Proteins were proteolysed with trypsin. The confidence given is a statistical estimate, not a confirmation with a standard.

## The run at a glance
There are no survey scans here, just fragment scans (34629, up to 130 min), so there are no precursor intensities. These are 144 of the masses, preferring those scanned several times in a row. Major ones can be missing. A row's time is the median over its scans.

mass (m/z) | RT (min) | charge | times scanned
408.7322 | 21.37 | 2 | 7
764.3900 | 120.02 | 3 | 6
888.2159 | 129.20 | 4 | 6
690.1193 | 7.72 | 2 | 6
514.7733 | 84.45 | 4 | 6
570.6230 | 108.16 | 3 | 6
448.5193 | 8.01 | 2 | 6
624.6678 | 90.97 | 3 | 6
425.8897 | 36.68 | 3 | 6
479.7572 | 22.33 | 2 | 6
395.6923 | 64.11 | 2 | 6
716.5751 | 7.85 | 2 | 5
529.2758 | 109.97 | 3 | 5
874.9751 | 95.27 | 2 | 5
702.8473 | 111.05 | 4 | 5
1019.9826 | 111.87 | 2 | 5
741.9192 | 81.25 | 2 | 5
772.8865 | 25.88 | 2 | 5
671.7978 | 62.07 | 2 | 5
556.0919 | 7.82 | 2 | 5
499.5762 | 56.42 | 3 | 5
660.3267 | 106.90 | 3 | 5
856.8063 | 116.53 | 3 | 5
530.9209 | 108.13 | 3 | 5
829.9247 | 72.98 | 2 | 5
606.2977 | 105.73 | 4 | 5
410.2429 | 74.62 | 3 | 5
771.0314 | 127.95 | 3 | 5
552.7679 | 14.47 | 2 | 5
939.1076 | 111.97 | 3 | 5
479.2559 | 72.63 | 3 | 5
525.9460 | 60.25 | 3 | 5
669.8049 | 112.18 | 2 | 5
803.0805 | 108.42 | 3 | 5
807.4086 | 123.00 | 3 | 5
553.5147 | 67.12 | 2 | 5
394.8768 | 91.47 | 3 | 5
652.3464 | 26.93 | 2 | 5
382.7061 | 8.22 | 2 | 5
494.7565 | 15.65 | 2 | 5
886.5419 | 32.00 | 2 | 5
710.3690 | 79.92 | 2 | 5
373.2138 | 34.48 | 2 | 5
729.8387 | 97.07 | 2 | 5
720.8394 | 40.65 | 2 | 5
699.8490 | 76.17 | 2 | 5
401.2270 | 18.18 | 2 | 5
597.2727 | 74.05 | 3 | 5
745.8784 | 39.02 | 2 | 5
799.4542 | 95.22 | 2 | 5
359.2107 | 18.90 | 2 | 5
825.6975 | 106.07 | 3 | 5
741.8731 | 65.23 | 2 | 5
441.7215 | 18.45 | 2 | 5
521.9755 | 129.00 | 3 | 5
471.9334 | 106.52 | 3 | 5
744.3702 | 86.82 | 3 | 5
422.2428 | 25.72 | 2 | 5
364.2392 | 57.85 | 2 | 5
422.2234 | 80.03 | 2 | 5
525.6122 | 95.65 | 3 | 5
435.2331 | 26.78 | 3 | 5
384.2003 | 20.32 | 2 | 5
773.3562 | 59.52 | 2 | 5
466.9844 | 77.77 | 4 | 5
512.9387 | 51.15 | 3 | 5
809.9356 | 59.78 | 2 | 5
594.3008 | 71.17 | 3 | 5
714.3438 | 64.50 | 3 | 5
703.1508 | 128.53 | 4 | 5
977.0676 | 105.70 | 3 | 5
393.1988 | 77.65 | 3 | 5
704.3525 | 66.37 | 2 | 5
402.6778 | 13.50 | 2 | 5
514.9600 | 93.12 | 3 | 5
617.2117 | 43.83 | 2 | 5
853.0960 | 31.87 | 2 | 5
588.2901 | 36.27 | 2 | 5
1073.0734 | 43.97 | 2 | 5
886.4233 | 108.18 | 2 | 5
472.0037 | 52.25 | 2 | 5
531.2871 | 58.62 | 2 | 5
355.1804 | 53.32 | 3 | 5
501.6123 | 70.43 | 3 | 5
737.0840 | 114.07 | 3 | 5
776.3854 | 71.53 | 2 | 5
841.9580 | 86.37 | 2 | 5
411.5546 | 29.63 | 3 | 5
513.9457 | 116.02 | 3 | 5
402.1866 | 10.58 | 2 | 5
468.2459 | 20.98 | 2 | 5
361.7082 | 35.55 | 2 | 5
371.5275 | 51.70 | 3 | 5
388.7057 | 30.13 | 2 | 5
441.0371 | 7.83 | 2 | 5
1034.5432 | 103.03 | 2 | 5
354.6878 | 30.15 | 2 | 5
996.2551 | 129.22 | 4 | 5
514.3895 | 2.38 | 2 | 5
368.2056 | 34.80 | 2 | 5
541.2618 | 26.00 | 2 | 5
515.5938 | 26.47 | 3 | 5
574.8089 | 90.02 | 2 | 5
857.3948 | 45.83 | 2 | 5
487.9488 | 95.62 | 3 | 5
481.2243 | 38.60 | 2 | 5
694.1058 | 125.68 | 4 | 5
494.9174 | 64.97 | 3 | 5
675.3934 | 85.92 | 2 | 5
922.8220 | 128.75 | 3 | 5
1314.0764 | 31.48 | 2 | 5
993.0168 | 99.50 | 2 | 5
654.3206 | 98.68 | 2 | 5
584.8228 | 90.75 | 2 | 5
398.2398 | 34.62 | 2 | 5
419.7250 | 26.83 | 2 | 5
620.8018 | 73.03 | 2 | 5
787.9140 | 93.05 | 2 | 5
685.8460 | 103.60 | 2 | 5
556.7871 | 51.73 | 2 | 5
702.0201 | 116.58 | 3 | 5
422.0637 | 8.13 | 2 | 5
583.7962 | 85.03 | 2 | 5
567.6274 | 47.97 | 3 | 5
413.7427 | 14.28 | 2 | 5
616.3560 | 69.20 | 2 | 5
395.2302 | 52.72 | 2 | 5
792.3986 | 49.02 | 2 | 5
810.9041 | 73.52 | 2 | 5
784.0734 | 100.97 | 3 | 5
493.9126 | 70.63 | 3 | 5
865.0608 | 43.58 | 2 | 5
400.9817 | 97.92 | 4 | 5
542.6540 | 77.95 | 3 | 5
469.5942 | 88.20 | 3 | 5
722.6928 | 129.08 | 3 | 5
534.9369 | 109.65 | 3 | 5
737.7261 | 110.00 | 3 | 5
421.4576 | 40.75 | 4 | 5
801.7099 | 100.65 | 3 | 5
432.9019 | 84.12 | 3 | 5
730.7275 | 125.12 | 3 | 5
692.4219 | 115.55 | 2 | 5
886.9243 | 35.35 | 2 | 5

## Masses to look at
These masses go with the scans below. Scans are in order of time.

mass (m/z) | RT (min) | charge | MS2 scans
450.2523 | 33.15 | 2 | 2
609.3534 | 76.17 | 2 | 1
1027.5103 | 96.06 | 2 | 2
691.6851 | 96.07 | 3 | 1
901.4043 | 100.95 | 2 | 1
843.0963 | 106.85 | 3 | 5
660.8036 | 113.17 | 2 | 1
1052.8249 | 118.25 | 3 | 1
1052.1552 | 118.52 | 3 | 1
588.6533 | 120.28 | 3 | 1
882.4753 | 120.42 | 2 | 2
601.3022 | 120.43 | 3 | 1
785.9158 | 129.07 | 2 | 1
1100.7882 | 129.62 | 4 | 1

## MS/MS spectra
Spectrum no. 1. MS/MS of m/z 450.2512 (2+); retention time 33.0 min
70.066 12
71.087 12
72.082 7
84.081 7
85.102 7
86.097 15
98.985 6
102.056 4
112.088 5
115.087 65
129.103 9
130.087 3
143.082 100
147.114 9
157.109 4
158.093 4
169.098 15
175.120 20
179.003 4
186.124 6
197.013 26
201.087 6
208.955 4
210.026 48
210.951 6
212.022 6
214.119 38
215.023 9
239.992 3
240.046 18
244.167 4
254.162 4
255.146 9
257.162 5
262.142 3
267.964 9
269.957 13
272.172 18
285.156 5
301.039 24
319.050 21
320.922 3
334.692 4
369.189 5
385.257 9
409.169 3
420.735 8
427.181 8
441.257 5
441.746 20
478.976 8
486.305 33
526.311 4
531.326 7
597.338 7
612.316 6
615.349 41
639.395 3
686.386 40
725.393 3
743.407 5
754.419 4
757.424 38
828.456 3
Likeliest peptide: AAAAETLPR - confident, 99%
Assignments:
70.066 12 immonium P
71.087 12 ?
72.082 7 ?
84.081 7 ?
85.102 7 ?
86.097 15 immonium L/I
98.985 6 ?
102.056 4 immonium E
112.088 5 immonium R-NH3
115.087 65 a2
129.103 9 ?
130.087 3 ?
143.082 100 b2
147.114 9 ?
157.109 4 y1-H2O
158.093 4 y1-NH3
169.098 15 ?
175.120 20 y1
179.003 4 ?
186.124 6 a3
197.013 26 ?
201.087 6 AE internal
208.955 4 ?
210.026 48 ?
210.951 6 ?
212.022 6 ?
214.119 38 b3
215.023 9 ?
239.992 3 ?
240.046 18 ?
244.167 4 ?
254.162 4 y2-H2O
255.146 9 y2-NH3
257.162 5 a4
262.142 3 ?
267.964 9 ?
269.957 13 ?
272.172 18 y2
285.156 5 b4
301.039 24 ?
319.050 21 ?
320.922 3 ?
334.692 4 y6-H2O++
369.189 5 ?
385.257 9 y3
409.169 3 ?
420.735 8 ?
427.181 8 ?
441.257 5 ?
441.746 20 ?
478.976 8 ?
486.305 33 y4
526.311 4 ?
531.326 7 ?
597.338 7 y5-H2O
612.316 6 ?
615.349 41 y5
639.395 3 ?
686.386 40 y6
725.393 3 ?
743.407 5 ?
754.419 4 ?
757.424 38 y7
828.456 3 y8

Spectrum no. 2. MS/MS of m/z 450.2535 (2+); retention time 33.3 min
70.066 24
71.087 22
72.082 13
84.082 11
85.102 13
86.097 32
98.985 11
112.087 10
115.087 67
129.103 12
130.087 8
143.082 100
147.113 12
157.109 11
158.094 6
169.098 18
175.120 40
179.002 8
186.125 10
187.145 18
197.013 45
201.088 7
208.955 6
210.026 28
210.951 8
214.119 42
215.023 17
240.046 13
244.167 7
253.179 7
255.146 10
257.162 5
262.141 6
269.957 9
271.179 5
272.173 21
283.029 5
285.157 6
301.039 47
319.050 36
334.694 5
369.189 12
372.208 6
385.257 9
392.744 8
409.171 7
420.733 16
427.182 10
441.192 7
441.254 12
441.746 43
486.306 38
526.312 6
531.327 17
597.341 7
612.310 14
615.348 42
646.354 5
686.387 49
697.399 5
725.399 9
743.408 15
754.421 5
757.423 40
The same precursor as scan 1 and at about the same time. Shared peaks include that scan's b4, y1, y2, y3, y4, y5, y6 and y7.
Likeliest peptide: AAAAETLPR - probable, 90%
Assignments:
70.066 24 immonium P
71.087 22 ?
72.082 13 ?
84.082 11 ?
85.102 13 ?
86.097 32 immonium L/I
98.985 11 ?
112.087 10 immonium R-NH3
115.087 67 a2
129.103 12 ?
130.087 8 ?
143.082 100 b2
147.113 12 ?
157.109 11 y1-H2O
158.094 6 y1-NH3
169.098 18 ?
175.120 40 y1
179.002 8 ?
186.125 10 a3
187.145 18 ?
197.013 45 ?
201.088 7 AE internal
208.955 6 ?
210.026 28 ?
210.951 8 ?
214.119 42 b3
215.023 17 ?
240.046 13 ?
244.167 7 ?
253.179 7 ?
255.146 10 y2-NH3
257.162 5 a4
262.141 6 ?
269.957 9 ?
271.179 5 ?
272.173 21 y2
283.029 5 ?
285.157 6 b4
301.039 47 ?
319.050 36 ?
334.694 5 y6-H2O++
369.189 12 ?
372.208 6 ?
385.257 9 y3
392.744 8 ?
409.171 7 ?
420.733 16 ?
427.182 10 ?
441.192 7 ?
441.254 12 ?
441.746 43 ?
486.306 38 y4
526.312 6 ?
531.327 17 ?
597.341 7 y5-H2O
612.310 14 ?
615.348 42 y5
646.354 5 ?
686.387 49 y6
697.399 5 ?
725.399 9 ?
743.408 15 ?
754.421 5 ?
757.423 40 y7
Apparently also in the isolation window: RPDGSVIR (2+, m/z 450.26): b3 369.189, y5 531.327, b6 612.310, y6 646.354, b7 725.399, y7 743.408

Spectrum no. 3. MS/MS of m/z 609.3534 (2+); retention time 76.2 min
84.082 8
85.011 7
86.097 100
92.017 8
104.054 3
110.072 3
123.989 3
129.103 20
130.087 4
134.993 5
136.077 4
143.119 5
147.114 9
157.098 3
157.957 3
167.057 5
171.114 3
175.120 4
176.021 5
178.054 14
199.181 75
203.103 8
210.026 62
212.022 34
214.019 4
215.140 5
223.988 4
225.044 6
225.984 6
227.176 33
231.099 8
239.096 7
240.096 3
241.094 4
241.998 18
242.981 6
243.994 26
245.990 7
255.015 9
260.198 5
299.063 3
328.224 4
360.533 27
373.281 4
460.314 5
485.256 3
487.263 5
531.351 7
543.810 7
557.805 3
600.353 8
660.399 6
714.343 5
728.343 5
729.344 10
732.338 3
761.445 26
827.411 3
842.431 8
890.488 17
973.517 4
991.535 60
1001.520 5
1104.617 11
Likeliest peptide: ILTETEASLIK - confident, 99%
Assignments:
84.082 8 immonium K-NH3
85.011 7 ?
86.097 100 immonium L/I
92.017 8 ?
104.054 3 ?
110.072 3 ?
123.989 3 ?
129.103 20 y1-H2O
130.087 4 y1-NH3
134.993 5 ?
136.077 4 ?
143.119 5 ?
147.114 9 y1
157.098 3 ?
157.957 3 ?
167.057 5 ?
171.114 3 ?
175.120 4 ?
176.021 5 ?
178.054 14 ?
199.181 75 a2
203.103 8 TE-CO internal
210.026 62 ?
212.022 34 ?
214.019 4 ?
215.140 5 LT internal
223.988 4 ?
225.044 6 ?
225.984 6 ?
227.176 33 b2
231.099 8 TE internal
239.096 7 ?
240.096 3 ?
241.094 4 ?
241.998 18 ?
242.981 6 ?
243.994 26 ?
245.990 7 ?
255.015 9 ?
260.198 5 y2
299.063 3 ?
328.224 4 b3
360.533 27 ?
373.281 4 y3
460.314 5 y4
485.256 3 ?
487.263 5 y9-H2O++
531.351 7 y5
543.810 7 y10-H2O++
557.805 3 ?
600.353 8 prec-H2O++
660.399 6 y6
714.343 5 ?
728.343 5 ?
729.344 10 ?
732.338 3 ?
761.445 26 y7
827.411 3 b8-H2O
842.431 8 ?
890.488 17 y8
973.517 4 y9-H2O
991.535 60 y9
1001.520 5 ?
1104.617 11 y10

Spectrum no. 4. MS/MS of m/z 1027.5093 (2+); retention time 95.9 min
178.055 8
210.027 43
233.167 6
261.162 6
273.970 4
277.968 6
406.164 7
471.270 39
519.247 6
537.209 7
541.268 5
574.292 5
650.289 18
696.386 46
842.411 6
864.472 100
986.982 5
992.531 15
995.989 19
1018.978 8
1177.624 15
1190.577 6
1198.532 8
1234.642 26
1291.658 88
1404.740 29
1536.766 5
Likeliest peptide: IFEEMLGGGGAQPAPQPQAR - confident, 99%
Assignments:
178.055 8 ?
210.027 43 ?
233.167 6 a2
261.162 6 b2
273.970 4 ?
277.968 6 ?
406.164 7 FEE internal
471.270 39 y4
519.247 6 b4
537.209 7 ?
541.268 5 ?
574.292 5 ?
650.289 18 b5
696.386 46 y6
842.411 6 ?
864.472 100 y8
986.982 5 ?
992.531 15 y9
995.989 19 ?
1018.978 8 ?
1177.624 15 y12
1190.577 6 ?
1198.532 8 ?
1234.642 26 y13
1291.658 88 y14
1404.740 29 y15
1536.766 5 ?

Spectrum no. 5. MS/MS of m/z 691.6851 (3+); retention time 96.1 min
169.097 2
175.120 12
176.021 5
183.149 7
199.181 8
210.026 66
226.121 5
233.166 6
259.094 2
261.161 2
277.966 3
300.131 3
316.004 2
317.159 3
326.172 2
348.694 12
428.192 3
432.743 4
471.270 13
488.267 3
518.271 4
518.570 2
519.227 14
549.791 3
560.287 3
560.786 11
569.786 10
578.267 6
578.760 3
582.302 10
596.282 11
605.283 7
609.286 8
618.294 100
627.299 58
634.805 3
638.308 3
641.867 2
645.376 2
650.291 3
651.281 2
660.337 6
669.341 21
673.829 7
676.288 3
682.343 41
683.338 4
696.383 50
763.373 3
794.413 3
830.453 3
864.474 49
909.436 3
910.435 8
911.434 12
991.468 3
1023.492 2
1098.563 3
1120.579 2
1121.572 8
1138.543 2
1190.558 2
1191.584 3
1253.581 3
Likeliest peptide: IFEEM(+15.99)LGGGGAQPAPQPQAR via the M+3 peak - possible, 55%
Assignments:
169.097 2 ?
175.120 12 y1
176.021 5 ?
183.149 7 ?
199.181 8 ?
210.026 66 ?
226.121 5 ?
233.166 6 a2
259.094 2 ?
261.161 2 b2
277.966 3 ?
300.131 3 ?
316.004 2 ?
317.159 3 ?
326.172 2 ?
348.694 12 y6++
428.192 3 ?
432.743 4 y8++
471.270 13 y4
488.267 3 ?
518.271 4 ?
518.570 2 ?
519.227 14 ?
549.791 3 ?
560.287 3 ?
560.786 11 ?
569.786 10 ?
578.267 6 ?
578.760 3 ?
582.302 10 y5-NH3
596.282 11 ?
605.283 7 ?
609.286 8 ?
618.294 100 ?
627.299 58 ?
634.805 3 ?
638.308 3 ?
641.867 2 ?
645.376 2 ?
650.291 3 ?
651.281 2 ?
660.337 6 ?
669.341 21 prec-CH4SO+++
673.829 7 ?
676.288 3 ?
682.343 41 ?
683.338 4 ?
696.383 50 y6
763.373 3 ?
794.413 3 ?
830.453 3 ?
864.474 49 y8
909.436 3 ?
910.435 8 ?
911.434 12 ?
991.468 3 ?
1023.492 2 ?
1098.563 3 ?
1120.579 2 ?
1121.572 8 ?
1138.543 2 ?
1190.558 2 ?
1191.584 3 ?
1253.581 3 ?

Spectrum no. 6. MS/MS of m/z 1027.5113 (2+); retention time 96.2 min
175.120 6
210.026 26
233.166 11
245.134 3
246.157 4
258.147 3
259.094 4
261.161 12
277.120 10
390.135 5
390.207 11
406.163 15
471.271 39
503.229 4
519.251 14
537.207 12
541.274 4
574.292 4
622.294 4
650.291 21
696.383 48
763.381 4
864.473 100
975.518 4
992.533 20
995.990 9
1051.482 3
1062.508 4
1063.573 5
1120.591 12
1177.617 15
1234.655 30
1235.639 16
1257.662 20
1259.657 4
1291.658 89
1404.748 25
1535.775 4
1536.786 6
The same precursor as scan 4 and at about the same time. Recurring here: scan 4's b5, y4, y6, y8, y9, y12, y14 and y15.
Likeliest peptide: IFEEMLGGGGAQPAPQPQAR - confident, 99%
Assignments:
175.120 6 y1
210.026 26 ?
233.166 11 a2
245.134 3 ML internal
246.157 4 y2
258.147 3 ?
259.094 4 EE internal
261.161 12 b2
277.120 10 FE internal
390.135 5 EEM internal
390.207 11 b3
406.163 15 FEE internal
471.271 39 y4
503.229 4 ?
519.251 14 b4
537.207 12 FEEM internal
541.274 4 ?
574.292 4 ?
622.294 4 a5
650.291 21 b5
696.383 48 y6
763.381 4 b6
864.473 100 y8
975.518 4 y9-NH3
992.533 20 y9
995.990 9 ?
1051.482 3 ?
1062.508 4 b11
1063.573 5 y10
1120.591 12 y11
1177.617 15 y12
1234.655 30 ?
1235.639 16 ?
1257.662 20 ?
1259.657 4 ?
1291.658 89 y14
1404.748 25 y15
1535.775 4 y16
1536.786 6 y16 13C

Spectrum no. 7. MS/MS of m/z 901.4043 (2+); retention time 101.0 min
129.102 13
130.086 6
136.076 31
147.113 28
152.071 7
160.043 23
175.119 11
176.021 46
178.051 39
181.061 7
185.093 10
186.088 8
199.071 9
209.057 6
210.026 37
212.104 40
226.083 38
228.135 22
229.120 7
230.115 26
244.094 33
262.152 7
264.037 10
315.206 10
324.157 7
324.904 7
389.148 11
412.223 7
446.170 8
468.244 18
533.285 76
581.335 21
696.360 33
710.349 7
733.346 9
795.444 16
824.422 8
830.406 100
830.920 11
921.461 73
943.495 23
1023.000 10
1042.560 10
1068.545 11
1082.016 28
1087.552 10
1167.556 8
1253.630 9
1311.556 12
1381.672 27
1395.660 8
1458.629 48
Likeliest peptide: ASAIFDC(+57.02)DPQYPFNR via the M+1 peak - confident, 99%
Assignments:
129.102 13 ?
130.086 6 ?
136.076 31 immonium Y
147.113 28 ?
152.071 7 ?
160.043 23 ?
175.119 11 y1
176.021 46 ?
178.051 39 ?
181.061 7 ?
185.093 10 ?
186.088 8 ?
199.071 9 ?
209.057 6 ?
210.026 37 ?
212.104 40 b3-H2O
226.083 38 ?
228.135 22 ?
229.120 7 ?
230.115 26 b3
244.094 33 ?
262.152 7 ?
264.037 10 ?
315.206 10 ?
324.157 7 ?
324.904 7 ?
389.148 11 ?
412.223 7 ?
446.170 8 ?
468.244 18 ?
533.285 76 y4
581.335 21 ?
696.360 33 y5
710.349 7 ?
733.346 9 ?
795.444 16 ?
824.422 8 y6
830.406 100 ?
830.920 11 ?
921.461 73 y7
943.495 23 ?
1023.000 10 ?
1042.560 10 ?
1068.545 11 ?
1082.016 28 ?
1087.552 10 ?
1167.556 8 ?
1253.630 9 ?
1311.556 12 y10
1381.672 27 ?
1395.660 8 ?
1458.629 48 y11

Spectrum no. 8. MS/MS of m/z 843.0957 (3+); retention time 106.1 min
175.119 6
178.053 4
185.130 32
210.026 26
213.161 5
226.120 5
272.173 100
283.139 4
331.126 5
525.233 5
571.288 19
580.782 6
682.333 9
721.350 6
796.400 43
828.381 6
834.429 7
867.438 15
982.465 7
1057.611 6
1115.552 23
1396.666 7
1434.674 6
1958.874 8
Likeliest peptide: IALPANVMAHINSAAADAPQPSDPR - probable, 90%
Assignments:
175.119 6 y1
178.053 4 ?
185.130 32 b2
210.026 26 ?
213.161 5 ?
226.120 5 PQ internal
272.173 100 y2
283.139 4 ?
331.126 5 ?
525.233 5 PQPSD internal
571.288 19 y5
580.782 6 ?
682.333 9 ?
721.350 6 ?
796.400 43 y7
828.381 6 ?
834.429 7 ?
867.438 15 y8
982.465 7 y9
1057.611 6 ?
1115.552 23 y22++
1396.666 7 y14
1434.674 6 ?
1958.874 8 ?

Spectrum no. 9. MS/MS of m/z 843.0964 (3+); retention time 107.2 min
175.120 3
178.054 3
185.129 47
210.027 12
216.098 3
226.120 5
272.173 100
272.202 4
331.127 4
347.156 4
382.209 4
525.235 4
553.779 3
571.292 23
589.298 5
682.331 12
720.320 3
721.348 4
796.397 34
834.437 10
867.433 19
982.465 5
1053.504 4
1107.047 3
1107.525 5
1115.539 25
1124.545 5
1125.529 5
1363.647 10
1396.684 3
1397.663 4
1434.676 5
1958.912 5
Same precursor as scan 8. Shared peaks include that scan's b2, y1, y2, y5, y7, y8, y9 and y22++.
Likeliest peptide: IALPANVMAHINSAAADAPQPSDPR - probable, 90%
Assignments:
175.120 3 y1
178.054 3 ?
185.129 47 b2
210.027 12 ?
216.098 3 ?
226.120 5 PQ internal
272.173 100 y2
272.202 4 ?
331.127 4 ?
347.156 4 ?
382.209 4 PANV internal
525.235 4 PQPSD internal
553.779 3 ?
571.292 23 y5
589.298 5 y12-H2O++
682.331 12 y6-NH3
720.320 3 ?
721.348 4 ?
796.397 34 y7
834.437 10 ?
867.433 19 y8
982.465 5 y9
1053.504 4 y10
1107.047 3 y22-NH3++
1107.525 5 y11-NH3
1115.539 25 y22++
1124.545 5 y11
1125.529 5 ?
1363.647 10 ?
1396.684 3 ?
1397.663 4 ?
1434.676 5 ?
1958.912 5 ?

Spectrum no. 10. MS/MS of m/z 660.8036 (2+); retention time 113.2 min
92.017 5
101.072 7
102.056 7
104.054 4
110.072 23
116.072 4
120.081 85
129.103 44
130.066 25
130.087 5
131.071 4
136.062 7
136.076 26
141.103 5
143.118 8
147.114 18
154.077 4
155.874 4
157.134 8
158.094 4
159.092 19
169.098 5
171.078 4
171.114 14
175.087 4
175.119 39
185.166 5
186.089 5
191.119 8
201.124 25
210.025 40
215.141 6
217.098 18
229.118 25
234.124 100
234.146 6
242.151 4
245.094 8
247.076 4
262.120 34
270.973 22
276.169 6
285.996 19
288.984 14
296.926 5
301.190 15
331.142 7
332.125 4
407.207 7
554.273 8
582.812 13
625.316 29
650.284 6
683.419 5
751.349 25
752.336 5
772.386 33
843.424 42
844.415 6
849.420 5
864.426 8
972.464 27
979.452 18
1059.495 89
Likeliest peptide: NFSEAFAFMTR - confident, 99%
Assignments:
92.017 5 ?
101.072 7 ?
102.056 7 immonium E
104.054 4 immonium M
110.072 23 ?
116.072 4 ?
120.081 85 immonium F
129.103 44 ?
130.066 25 ?
130.087 5 ?
131.071 4 ?
136.062 7 ?
136.076 26 ?
141.103 5 ?
143.118 8 ?
147.114 18 ?
154.077 4 ?
155.874 4 ?
157.134 8 ?
158.094 4 y1-NH3
159.092 19 ?
169.098 5 ?
171.078 4 ?
171.114 14 ?
175.087 4 ?
175.119 39 y1
185.166 5 ?
186.089 5 ?
191.119 8 ?
201.124 25 ?
210.025 40 ?
215.141 6 ?
217.098 18 ?
229.118 25 ?
234.124 100 a2
234.146 6 ?
242.151 4 ?
245.094 8 b2-NH3
247.076 4 ?
262.120 34 b2
270.973 22 ?
276.169 6 y2
285.996 19 ?
288.984 14 ?
296.926 5 ?
301.190 15 ?
331.142 7 b3-H2O
332.125 4 b3-NH3
407.207 7 y3
554.273 8 y4
582.812 13 ?
625.316 29 y5
650.284 6 ?
683.419 5 ?
751.349 25 ?
752.336 5 ?
772.386 33 y6
843.424 42 y7
844.415 6 ?
849.420 5 ?
864.426 8 ?
972.464 27 y8
979.452 18 ?
1059.495 89 y9

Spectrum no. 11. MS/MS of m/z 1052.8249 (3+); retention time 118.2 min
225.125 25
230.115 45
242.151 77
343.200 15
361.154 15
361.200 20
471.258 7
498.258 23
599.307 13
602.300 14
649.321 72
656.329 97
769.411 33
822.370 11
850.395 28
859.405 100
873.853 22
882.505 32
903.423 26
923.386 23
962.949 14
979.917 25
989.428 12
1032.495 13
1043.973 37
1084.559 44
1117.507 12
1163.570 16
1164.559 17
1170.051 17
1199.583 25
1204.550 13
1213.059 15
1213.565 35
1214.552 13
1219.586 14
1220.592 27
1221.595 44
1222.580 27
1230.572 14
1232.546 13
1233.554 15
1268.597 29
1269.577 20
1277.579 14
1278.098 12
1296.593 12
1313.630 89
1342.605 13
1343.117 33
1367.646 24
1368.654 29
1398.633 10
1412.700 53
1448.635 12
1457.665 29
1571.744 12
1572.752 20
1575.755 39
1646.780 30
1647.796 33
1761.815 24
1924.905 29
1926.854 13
Likeliest peptide: LQTQMQSGENIYDAYVNDSDLIGTHWR via the M+2 peak - probable, 95%
Assignments:
225.125 25 b2-NH3
230.115 45 QT internal
242.151 77 b2
343.200 15 b3
361.154 15 TQM internal
361.200 20 y2
471.258 7 b4
498.258 23 y3
599.307 13 y4
602.300 14 b5
649.321 72 ?
656.329 97 y5
769.411 33 y6
822.370 11 ?
850.395 28 ?
859.405 100 ?
873.853 22 ?
882.505 32 y7
903.423 26 ?
923.386 23 ?
962.949 14 y16++
979.917 25 ?
989.428 12 ?
1032.495 13 ?
1043.973 37 ?
1084.559 44 y9
1117.507 12 b10
1163.570 16 ?
1164.559 17 ?
1170.051 17 ?
1199.583 25 y10
1204.550 13 y21-NH3++
1213.059 15 y21++
1213.565 35 b11-NH3
1214.552 13 ?
1219.586 14 ?
1220.592 27 ?
1221.595 44 ?
1222.580 27 ?
1230.572 14 b11
1232.546 13 ?
1233.554 15 ?
1268.597 29 ?
1269.577 20 ?
1277.579 14 ?
1278.098 12 ?
1296.593 12 y11-NH3
1313.630 89 y11
1342.605 13 y23++
1343.117 33 y23++ 13C
1367.646 24 ?
1368.654 29 ?
1398.633 10 ?
1412.700 53 y12
1448.635 12 y25-NH3++
1457.665 29 ?
1571.744 12 ?
1572.752 20 ?
1575.755 39 y13
1646.780 30 y14
1647.796 33 y14 13C
1761.815 24 y15
1924.905 29 y16
1926.854 13 ?

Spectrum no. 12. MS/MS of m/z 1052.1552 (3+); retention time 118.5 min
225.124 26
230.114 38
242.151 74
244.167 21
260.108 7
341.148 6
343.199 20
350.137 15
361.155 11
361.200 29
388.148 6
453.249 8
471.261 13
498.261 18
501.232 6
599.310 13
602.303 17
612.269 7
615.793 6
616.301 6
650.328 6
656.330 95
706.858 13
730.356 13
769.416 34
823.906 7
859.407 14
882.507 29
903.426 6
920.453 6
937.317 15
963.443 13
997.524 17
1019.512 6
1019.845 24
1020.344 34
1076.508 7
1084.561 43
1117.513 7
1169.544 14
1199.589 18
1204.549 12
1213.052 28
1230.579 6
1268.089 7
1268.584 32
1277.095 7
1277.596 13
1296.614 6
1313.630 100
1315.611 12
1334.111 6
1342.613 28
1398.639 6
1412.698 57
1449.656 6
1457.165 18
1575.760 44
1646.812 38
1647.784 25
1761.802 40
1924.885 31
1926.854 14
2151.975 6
Likeliest peptide: LQTQMQSGENIYDAYVNDSDLIGTHWR - confident, 99%
Assignments:
225.124 26 b2-NH3
230.114 38 QT internal
242.151 74 b2
244.167 21 ?
260.108 7 QM internal
341.148 6 ?
343.199 20 b3
350.137 15 YDA internal
361.155 11 TQM internal
361.200 29 y2
388.148 6 SGEN internal
453.249 8 b4-H2O
471.261 13 b4
498.261 18 y3
501.232 6 ?
599.310 13 y4
602.303 17 b5
612.269 7 ?
615.793 6 ?
616.301 6 ?
650.328 6 ?
656.330 95 y5
706.858 13 y12++
730.356 13 b6
769.416 34 y6
823.906 7 y14++
859.407 14 ?
882.507 29 y7
903.426 6 ?
920.453 6 ?
937.317 15 ?
963.443 13 ?
997.524 17 y8
1019.512 6 ?
1019.845 24 ?
1020.344 34 ?
1076.508 7 y18++
1084.561 43 y9
1117.513 7 b10
1169.544 14 y20++
1199.589 18 y10
1204.549 12 y21-NH3++
1213.052 28 y21++
1230.579 6 b11
1268.089 7 y22-H2O++
1268.584 32 y22-NH3++
1277.095 7 y22++
1277.596 13 y22++ 13C
1296.614 6 y11-NH3
1313.630 100 y11
1315.611 12 ?
1334.111 6 y23-NH3++
1342.613 28 y23++
1398.639 6 ?
1412.698 57 y12
1449.656 6 ?
1457.165 18 y25++
1575.760 44 y13
1646.812 38 y14
1647.784 25 ?
1761.802 40 y15
1924.885 31 y16
1926.854 14 ?
2151.975 6 ?

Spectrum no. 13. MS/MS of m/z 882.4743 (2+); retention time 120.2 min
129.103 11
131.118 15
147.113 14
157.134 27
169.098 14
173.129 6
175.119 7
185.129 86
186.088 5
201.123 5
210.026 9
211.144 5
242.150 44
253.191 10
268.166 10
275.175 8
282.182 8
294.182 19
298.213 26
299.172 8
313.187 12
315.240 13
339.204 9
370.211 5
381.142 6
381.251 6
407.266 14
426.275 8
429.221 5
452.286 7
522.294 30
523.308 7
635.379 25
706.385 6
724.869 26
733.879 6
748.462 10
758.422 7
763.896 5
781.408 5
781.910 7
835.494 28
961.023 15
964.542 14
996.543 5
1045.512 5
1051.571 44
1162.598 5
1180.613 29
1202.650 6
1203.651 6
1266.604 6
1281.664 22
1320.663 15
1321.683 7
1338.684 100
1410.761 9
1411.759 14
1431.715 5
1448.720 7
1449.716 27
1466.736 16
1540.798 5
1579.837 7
Likeliest peptide: IALQGTESESIIDLFK - confident, 99%
Assignments:
129.103 11 y1-H2O
131.118 15 ?
147.113 14 y1
157.134 27 a2
169.098 14 ?
173.129 6 SI-CO internal
175.119 7 ?
185.129 86 b2
186.088 5 QG internal
201.123 5 SI internal
210.026 9 ?
211.144 5 ?
242.150 44 LQ internal
253.191 10 ?
268.166 10 ?
275.175 8 ?
282.182 8 ?
294.182 19 y2
298.213 26 b3
299.172 8 LQG internal
313.187 12 ALQ internal
315.240 13 ?
339.204 9 ?
370.211 5 ALQG internal
381.142 6 ?
381.251 6 ?
407.266 14 y3
426.275 8 b4
429.221 5 ?
452.286 7 ?
522.294 30 y4
523.308 7 ?
635.379 25 y5
706.385 6 ?
724.869 26 y13-H2O++
733.879 6 y13++
748.462 10 y6
758.422 7 ?
763.896 5 ?
781.408 5 y14-H2O++
781.910 7 y14-NH3++
835.494 28 y7
961.023 15 ?
964.542 14 y8
996.543 5 ?
1045.512 5 ?
1051.571 44 y9
1162.598 5 y10-H2O
1180.613 29 y10
1202.650 6 ?
1203.651 6 ?
1266.604 6 ?
1281.664 22 y11
1320.663 15 y12-H2O
1321.683 7 ?
1338.684 100 y12
1410.761 9 ?
1411.759 14 ?
1431.715 5 ?
1448.720 7 y13-H2O
1449.716 27 y13-NH3
1466.736 16 y13
1540.798 5 ?
1579.837 7 y14

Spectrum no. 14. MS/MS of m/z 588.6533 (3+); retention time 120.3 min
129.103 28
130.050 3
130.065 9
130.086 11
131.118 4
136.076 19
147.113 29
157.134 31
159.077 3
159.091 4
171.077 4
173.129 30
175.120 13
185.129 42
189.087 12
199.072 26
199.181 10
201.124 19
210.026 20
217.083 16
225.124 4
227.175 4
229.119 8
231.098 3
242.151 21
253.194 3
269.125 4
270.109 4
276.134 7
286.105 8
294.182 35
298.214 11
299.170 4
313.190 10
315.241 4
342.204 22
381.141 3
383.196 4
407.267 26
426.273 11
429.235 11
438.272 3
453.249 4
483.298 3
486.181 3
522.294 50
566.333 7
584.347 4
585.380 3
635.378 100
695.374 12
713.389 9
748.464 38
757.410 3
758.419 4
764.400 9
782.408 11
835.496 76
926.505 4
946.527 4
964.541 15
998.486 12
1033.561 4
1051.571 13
The same neutral mass as scan 13, in a different charge state and at about the same time. Shared peaks include scan 13's y2, y3, y4, y5, y6, y7, y8 and y9.
Likeliest peptide: IALQGTESESIIDLFK - confident, 99%
Assignments:
129.103 28 y1-H2O
130.050 3 ?
130.065 9 ?
130.086 11 y1-NH3
131.118 4 ?
136.076 19 ?
147.113 29 y1
157.134 31 a2
159.077 3 GT internal
159.091 4 ?
171.077 4 ?
173.129 30 SI-CO internal
175.120 13 ?
185.129 42 b2
189.087 12 ES-CO internal
199.072 26 ES-H2O internal
199.181 10 II-CO internal
201.124 19 SI internal
210.026 20 ?
217.083 16 ES internal
225.124 4 ?
227.175 4 II internal
229.119 8 ID internal
231.098 3 TE internal
242.151 21 LQ internal
253.194 3 ?
269.125 4 ?
270.109 4 ?
276.134 7 ?
286.105 8 ?
294.182 35 y2
298.214 11 b3
299.170 4 LQG internal
313.190 10 ALQ internal
315.241 4 ?
342.204 22 IID internal
381.141 3 ?
383.196 4 ?
407.267 26 y3
426.273 11 b4
429.235 11 SIID internal
438.272 3 ?
453.249 4 ?
483.298 3 b5
486.181 3 ?
522.294 50 y4
566.333 7 b6-H2O
584.347 4 b6
585.380 3 ?
635.378 100 y5
695.374 12 b7-H2O
713.389 9 b7
748.464 38 y6
757.410 3 ?
758.419 4 ?
764.400 9 ?
782.408 11 b8-H2O
835.496 76 y7
926.505 4 ?
946.527 4 y8-H2O
964.541 15 y8
998.486 12 b10-H2O
1033.561 4 y9-H2O
1051.571 13 y9

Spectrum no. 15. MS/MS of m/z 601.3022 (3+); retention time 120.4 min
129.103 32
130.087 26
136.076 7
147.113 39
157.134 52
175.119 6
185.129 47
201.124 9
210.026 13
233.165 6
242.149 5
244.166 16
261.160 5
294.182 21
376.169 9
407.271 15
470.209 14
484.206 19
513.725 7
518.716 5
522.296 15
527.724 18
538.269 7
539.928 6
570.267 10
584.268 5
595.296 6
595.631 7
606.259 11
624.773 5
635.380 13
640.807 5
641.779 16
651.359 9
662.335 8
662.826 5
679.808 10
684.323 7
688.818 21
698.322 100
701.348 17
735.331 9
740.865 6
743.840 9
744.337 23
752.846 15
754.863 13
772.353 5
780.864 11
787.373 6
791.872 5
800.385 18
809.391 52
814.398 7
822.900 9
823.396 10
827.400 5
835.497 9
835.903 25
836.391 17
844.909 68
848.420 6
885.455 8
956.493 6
Compared with scan 14, this peptide measures about 37.95 Da heavier. Recurring here: that scan's b2, y1, y2, y3, y4, y5 and y7.
Likeliest peptide: IALQGTESESIIDLFK plus a calcium ion in place of two protons (+37.947 Da), site not determined - probable, 90%
Assignments:
129.103 32 y1-H2O
130.087 26 y1-NH3
136.076 7 ?
147.113 39 y1
157.134 52 a2
175.119 6 ?
185.129 47 b2
201.124 9 SI internal
210.026 13 ?
233.165 6 LF-CO internal
242.149 5 LQ internal
244.166 16 ?
261.160 5 LF internal
294.182 21 y2
376.169 9 ?
407.271 15 y3
470.209 14 ?
484.206 19 ?
513.725 7 ?
518.716 5 ?
522.296 15 y4
527.724 18 ?
538.269 7 ?
539.928 6 y14+++
570.267 10 ?
584.268 5 ?
595.296 6 prec-H2O+++
595.631 7 prec-NH3+++
606.259 11 ?
624.773 5 ?
635.380 13 y5
640.807 5 ?
641.779 16 ?
651.359 9 ?
662.335 8 ?
662.826 5 ?
679.808 10 y12-H2O++
684.323 7 ?
688.818 21 y12++
698.322 100 ?
701.348 17 ?
735.331 9 ?
740.865 6 ?
743.840 9 y13-H2O++
744.337 23 y13-NH3++
752.846 15 y13++
754.863 13 ?
772.353 5 ?
780.864 11 ?
787.373 6 ?
791.872 5 ?
800.385 18 y14-H2O++
809.391 52 y14++
814.398 7 ?
822.900 9 ?
823.396 10 ?
827.400 5 ?
835.497 9 y7
835.903 25 y15-H2O++
836.391 17 y15-NH3++
844.909 68 y15++
848.420 6 ?
885.455 8 ?
956.493 6 ?

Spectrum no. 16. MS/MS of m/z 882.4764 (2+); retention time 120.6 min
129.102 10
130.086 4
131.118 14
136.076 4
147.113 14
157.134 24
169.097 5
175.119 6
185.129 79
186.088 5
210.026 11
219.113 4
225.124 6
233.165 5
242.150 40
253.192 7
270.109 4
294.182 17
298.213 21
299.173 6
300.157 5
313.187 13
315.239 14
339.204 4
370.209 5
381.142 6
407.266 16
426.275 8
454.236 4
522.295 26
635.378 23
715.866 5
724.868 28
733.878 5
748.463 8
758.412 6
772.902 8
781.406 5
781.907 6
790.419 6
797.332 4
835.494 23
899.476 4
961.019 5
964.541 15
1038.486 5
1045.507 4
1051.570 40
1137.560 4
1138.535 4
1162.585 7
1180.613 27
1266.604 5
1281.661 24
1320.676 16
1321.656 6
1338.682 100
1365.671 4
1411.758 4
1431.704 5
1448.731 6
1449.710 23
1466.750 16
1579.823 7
The same neutral mass as scan 14, in a different charge state and at about the same time. Shared peaks include scan 14's y2, y3, y4, y5, y6, y7, y8 and y9.
Likeliest peptide: IALQGTESESIIDLFK - confident, 99%
Assignments:
129.102 10 y1-H2O
130.086 4 y1-NH3
131.118 14 ?
136.076 4 ?
147.113 14 y1
157.134 24 a2
169.097 5 ?
175.119 6 ?
185.129 79 b2
186.088 5 QG internal
210.026 11 ?
219.113 4 ?
225.124 6 ?
233.165 5 ?
242.150 40 LQ internal
253.192 7 ?
270.109 4 ?
294.182 17 y2
298.213 21 b3
299.173 6 LQG internal
300.157 5 ?
313.187 13 ALQ internal
315.239 14 ?
339.204 4 ?
370.209 5 ALQG internal
381.142 6 ?
407.266 16 y3
426.275 8 b4
454.236 4 ?
522.295 26 y4
635.378 23 y5
715.866 5 ?
724.868 28 y13-H2O++
733.878 5 y13++
748.463 8 y6
758.412 6 ?
772.902 8 ?
781.406 5 y14-H2O++
781.907 6 y14-NH3++
790.419 6 y14++
797.332 4 ?
835.494 23 y7
899.476 4 ?
961.019 5 ?
964.541 15 y8
1038.486 5 ?
1045.507 4 ?
1051.570 40 y9
1137.560 4 ?
1138.535 4 ?
1162.585 7 ?
1180.613 27 y10
1266.604 5 ?
1281.661 24 y11
1320.676 16 y12-H2O
1321.656 6 y12-NH3
1338.682 100 y12
1365.671 4 ?
1411.758 4 ?
1431.704 5 ?
1448.731 6 y13-H2O
1449.710 23 y13-NH3
1466.750 16 y13
1579.823 7 y14

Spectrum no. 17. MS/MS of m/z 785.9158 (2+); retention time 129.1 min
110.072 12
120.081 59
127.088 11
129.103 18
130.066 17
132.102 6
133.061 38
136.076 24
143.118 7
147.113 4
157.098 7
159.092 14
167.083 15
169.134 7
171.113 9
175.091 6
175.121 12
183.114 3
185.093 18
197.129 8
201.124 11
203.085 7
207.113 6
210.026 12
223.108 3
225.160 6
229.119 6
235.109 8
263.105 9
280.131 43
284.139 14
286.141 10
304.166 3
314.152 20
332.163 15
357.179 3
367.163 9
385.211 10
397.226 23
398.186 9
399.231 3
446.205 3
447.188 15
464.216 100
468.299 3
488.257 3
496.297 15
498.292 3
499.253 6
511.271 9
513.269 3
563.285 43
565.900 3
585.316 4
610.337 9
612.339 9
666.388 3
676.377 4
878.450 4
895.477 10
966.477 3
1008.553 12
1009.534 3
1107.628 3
Likeliest peptide: IGIDVNPWIVPSFN - likely, 75% or VGIDINPWIVPSFN - unlikely, 15%
Assignments (best match):
110.072 12 ?
120.081 59 immonium F
127.088 11 ?
129.103 18 ?
130.066 17 ?
132.102 6 ?
133.061 38 y1
136.076 24 ?
143.118 7 a2
147.113 4 ?
157.098 7 PS-CO internal
159.092 14 immonium W
167.083 15 PS-H2O internal
169.134 7 VP-CO internal
171.113 9 b2
175.091 6 ?
175.121 12 ?
183.114 3 ?
185.093 18 PS internal
197.129 8 VP internal
201.124 11 ID-CO internal
203.085 7 ?
207.113 6 SF-CO internal
210.026 12 ?
223.108 3 ?
225.160 6 ?
229.119 6 ID internal
235.109 8 SF internal
263.105 9 y2-NH3
280.131 43 y2
284.139 14 PW internal
286.141 10 GID internal
304.166 3 ?
314.152 20 PSF-H2O internal
332.163 15 PSF internal
357.179 3 ?
367.163 9 y3
385.211 10 GIDV internal
397.226 23 PWI internal
398.186 9 NPW internal
399.231 3 b4
446.205 3 y4-H2O
447.188 15 y4-NH3
464.216 100 y4
468.299 3 ?
488.257 3 ?
496.297 15 PWIV internal
498.292 3 b5
499.253 6 ?
511.271 9 NPWI internal
513.269 3 ?
563.285 43 y5
565.900 3 ?
585.316 4 ?
610.337 9 ?
612.339 9 b6
666.388 3 ?
676.377 4 y6
878.450 4 b8-NH3
895.477 10 b8
966.477 3 ?
1008.553 12 b9
1009.534 3 ?
1107.628 3 b10

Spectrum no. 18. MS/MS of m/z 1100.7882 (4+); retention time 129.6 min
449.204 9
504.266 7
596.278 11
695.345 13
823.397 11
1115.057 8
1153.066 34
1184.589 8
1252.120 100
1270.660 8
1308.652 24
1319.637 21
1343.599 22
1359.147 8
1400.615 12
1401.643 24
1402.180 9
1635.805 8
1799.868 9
Likeliest peptide: VFSDFVGAQDNYGPVSVLPTPVYFYGMKPEDEVFVDIEK via the M+2 peak - probable, 90%
Assignments:
449.204 9 b4
504.266 7 y4
596.278 11 b5
695.345 13 b6
823.397 11 b8
1115.057 8 ?
1153.066 34 y19++
1184.589 8 ?
1252.120 100 y21++
1270.660 8 ?
1308.652 24 y22++
1319.637 21 y11
1343.599 22 b12
1359.147 8 ?
1400.615 12 b13
1401.643 24 ?
1402.180 9 ?
1635.805 8 y14
1799.868 9 ?

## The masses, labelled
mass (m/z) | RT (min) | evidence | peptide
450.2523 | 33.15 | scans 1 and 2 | AAAAETLPR
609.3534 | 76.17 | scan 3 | ILTETEASLIK
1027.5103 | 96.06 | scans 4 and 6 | IFEEMLGGGGAQPAPQPQAR
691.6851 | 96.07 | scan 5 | IFEEM(+15.99)LGGGGAQPAPQPQAR via the M+3 peak (uncertain)
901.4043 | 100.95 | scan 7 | ASAIFDC(+57.02)DPQYPFNR via the M+1 peak
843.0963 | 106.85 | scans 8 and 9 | IALPANVMAHINSAAADAPQPSDPR
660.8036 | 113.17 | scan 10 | NFSEAFAFMTR
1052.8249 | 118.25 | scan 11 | LQTQMQSGENIYDAYVNDSDLIGTHWR via the M+2 peak
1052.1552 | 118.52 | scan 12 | LQTQMQSGENIYDAYVNDSDLIGTHWR
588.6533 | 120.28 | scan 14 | IALQGTESESIIDLFK
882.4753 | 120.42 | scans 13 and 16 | IALQGTESESIIDLFK
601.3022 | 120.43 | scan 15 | IALQGTESESIIDLFK with a calcium ion in place of two protons (+37.947 Da); the site is not settled
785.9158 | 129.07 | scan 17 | IGIDVNPWIVPSFN (uncertain)
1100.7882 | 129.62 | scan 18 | VFSDFVGAQDNYGPVSVLPTPVYFYGMKPEDEVFVDIEK via the M+2 peak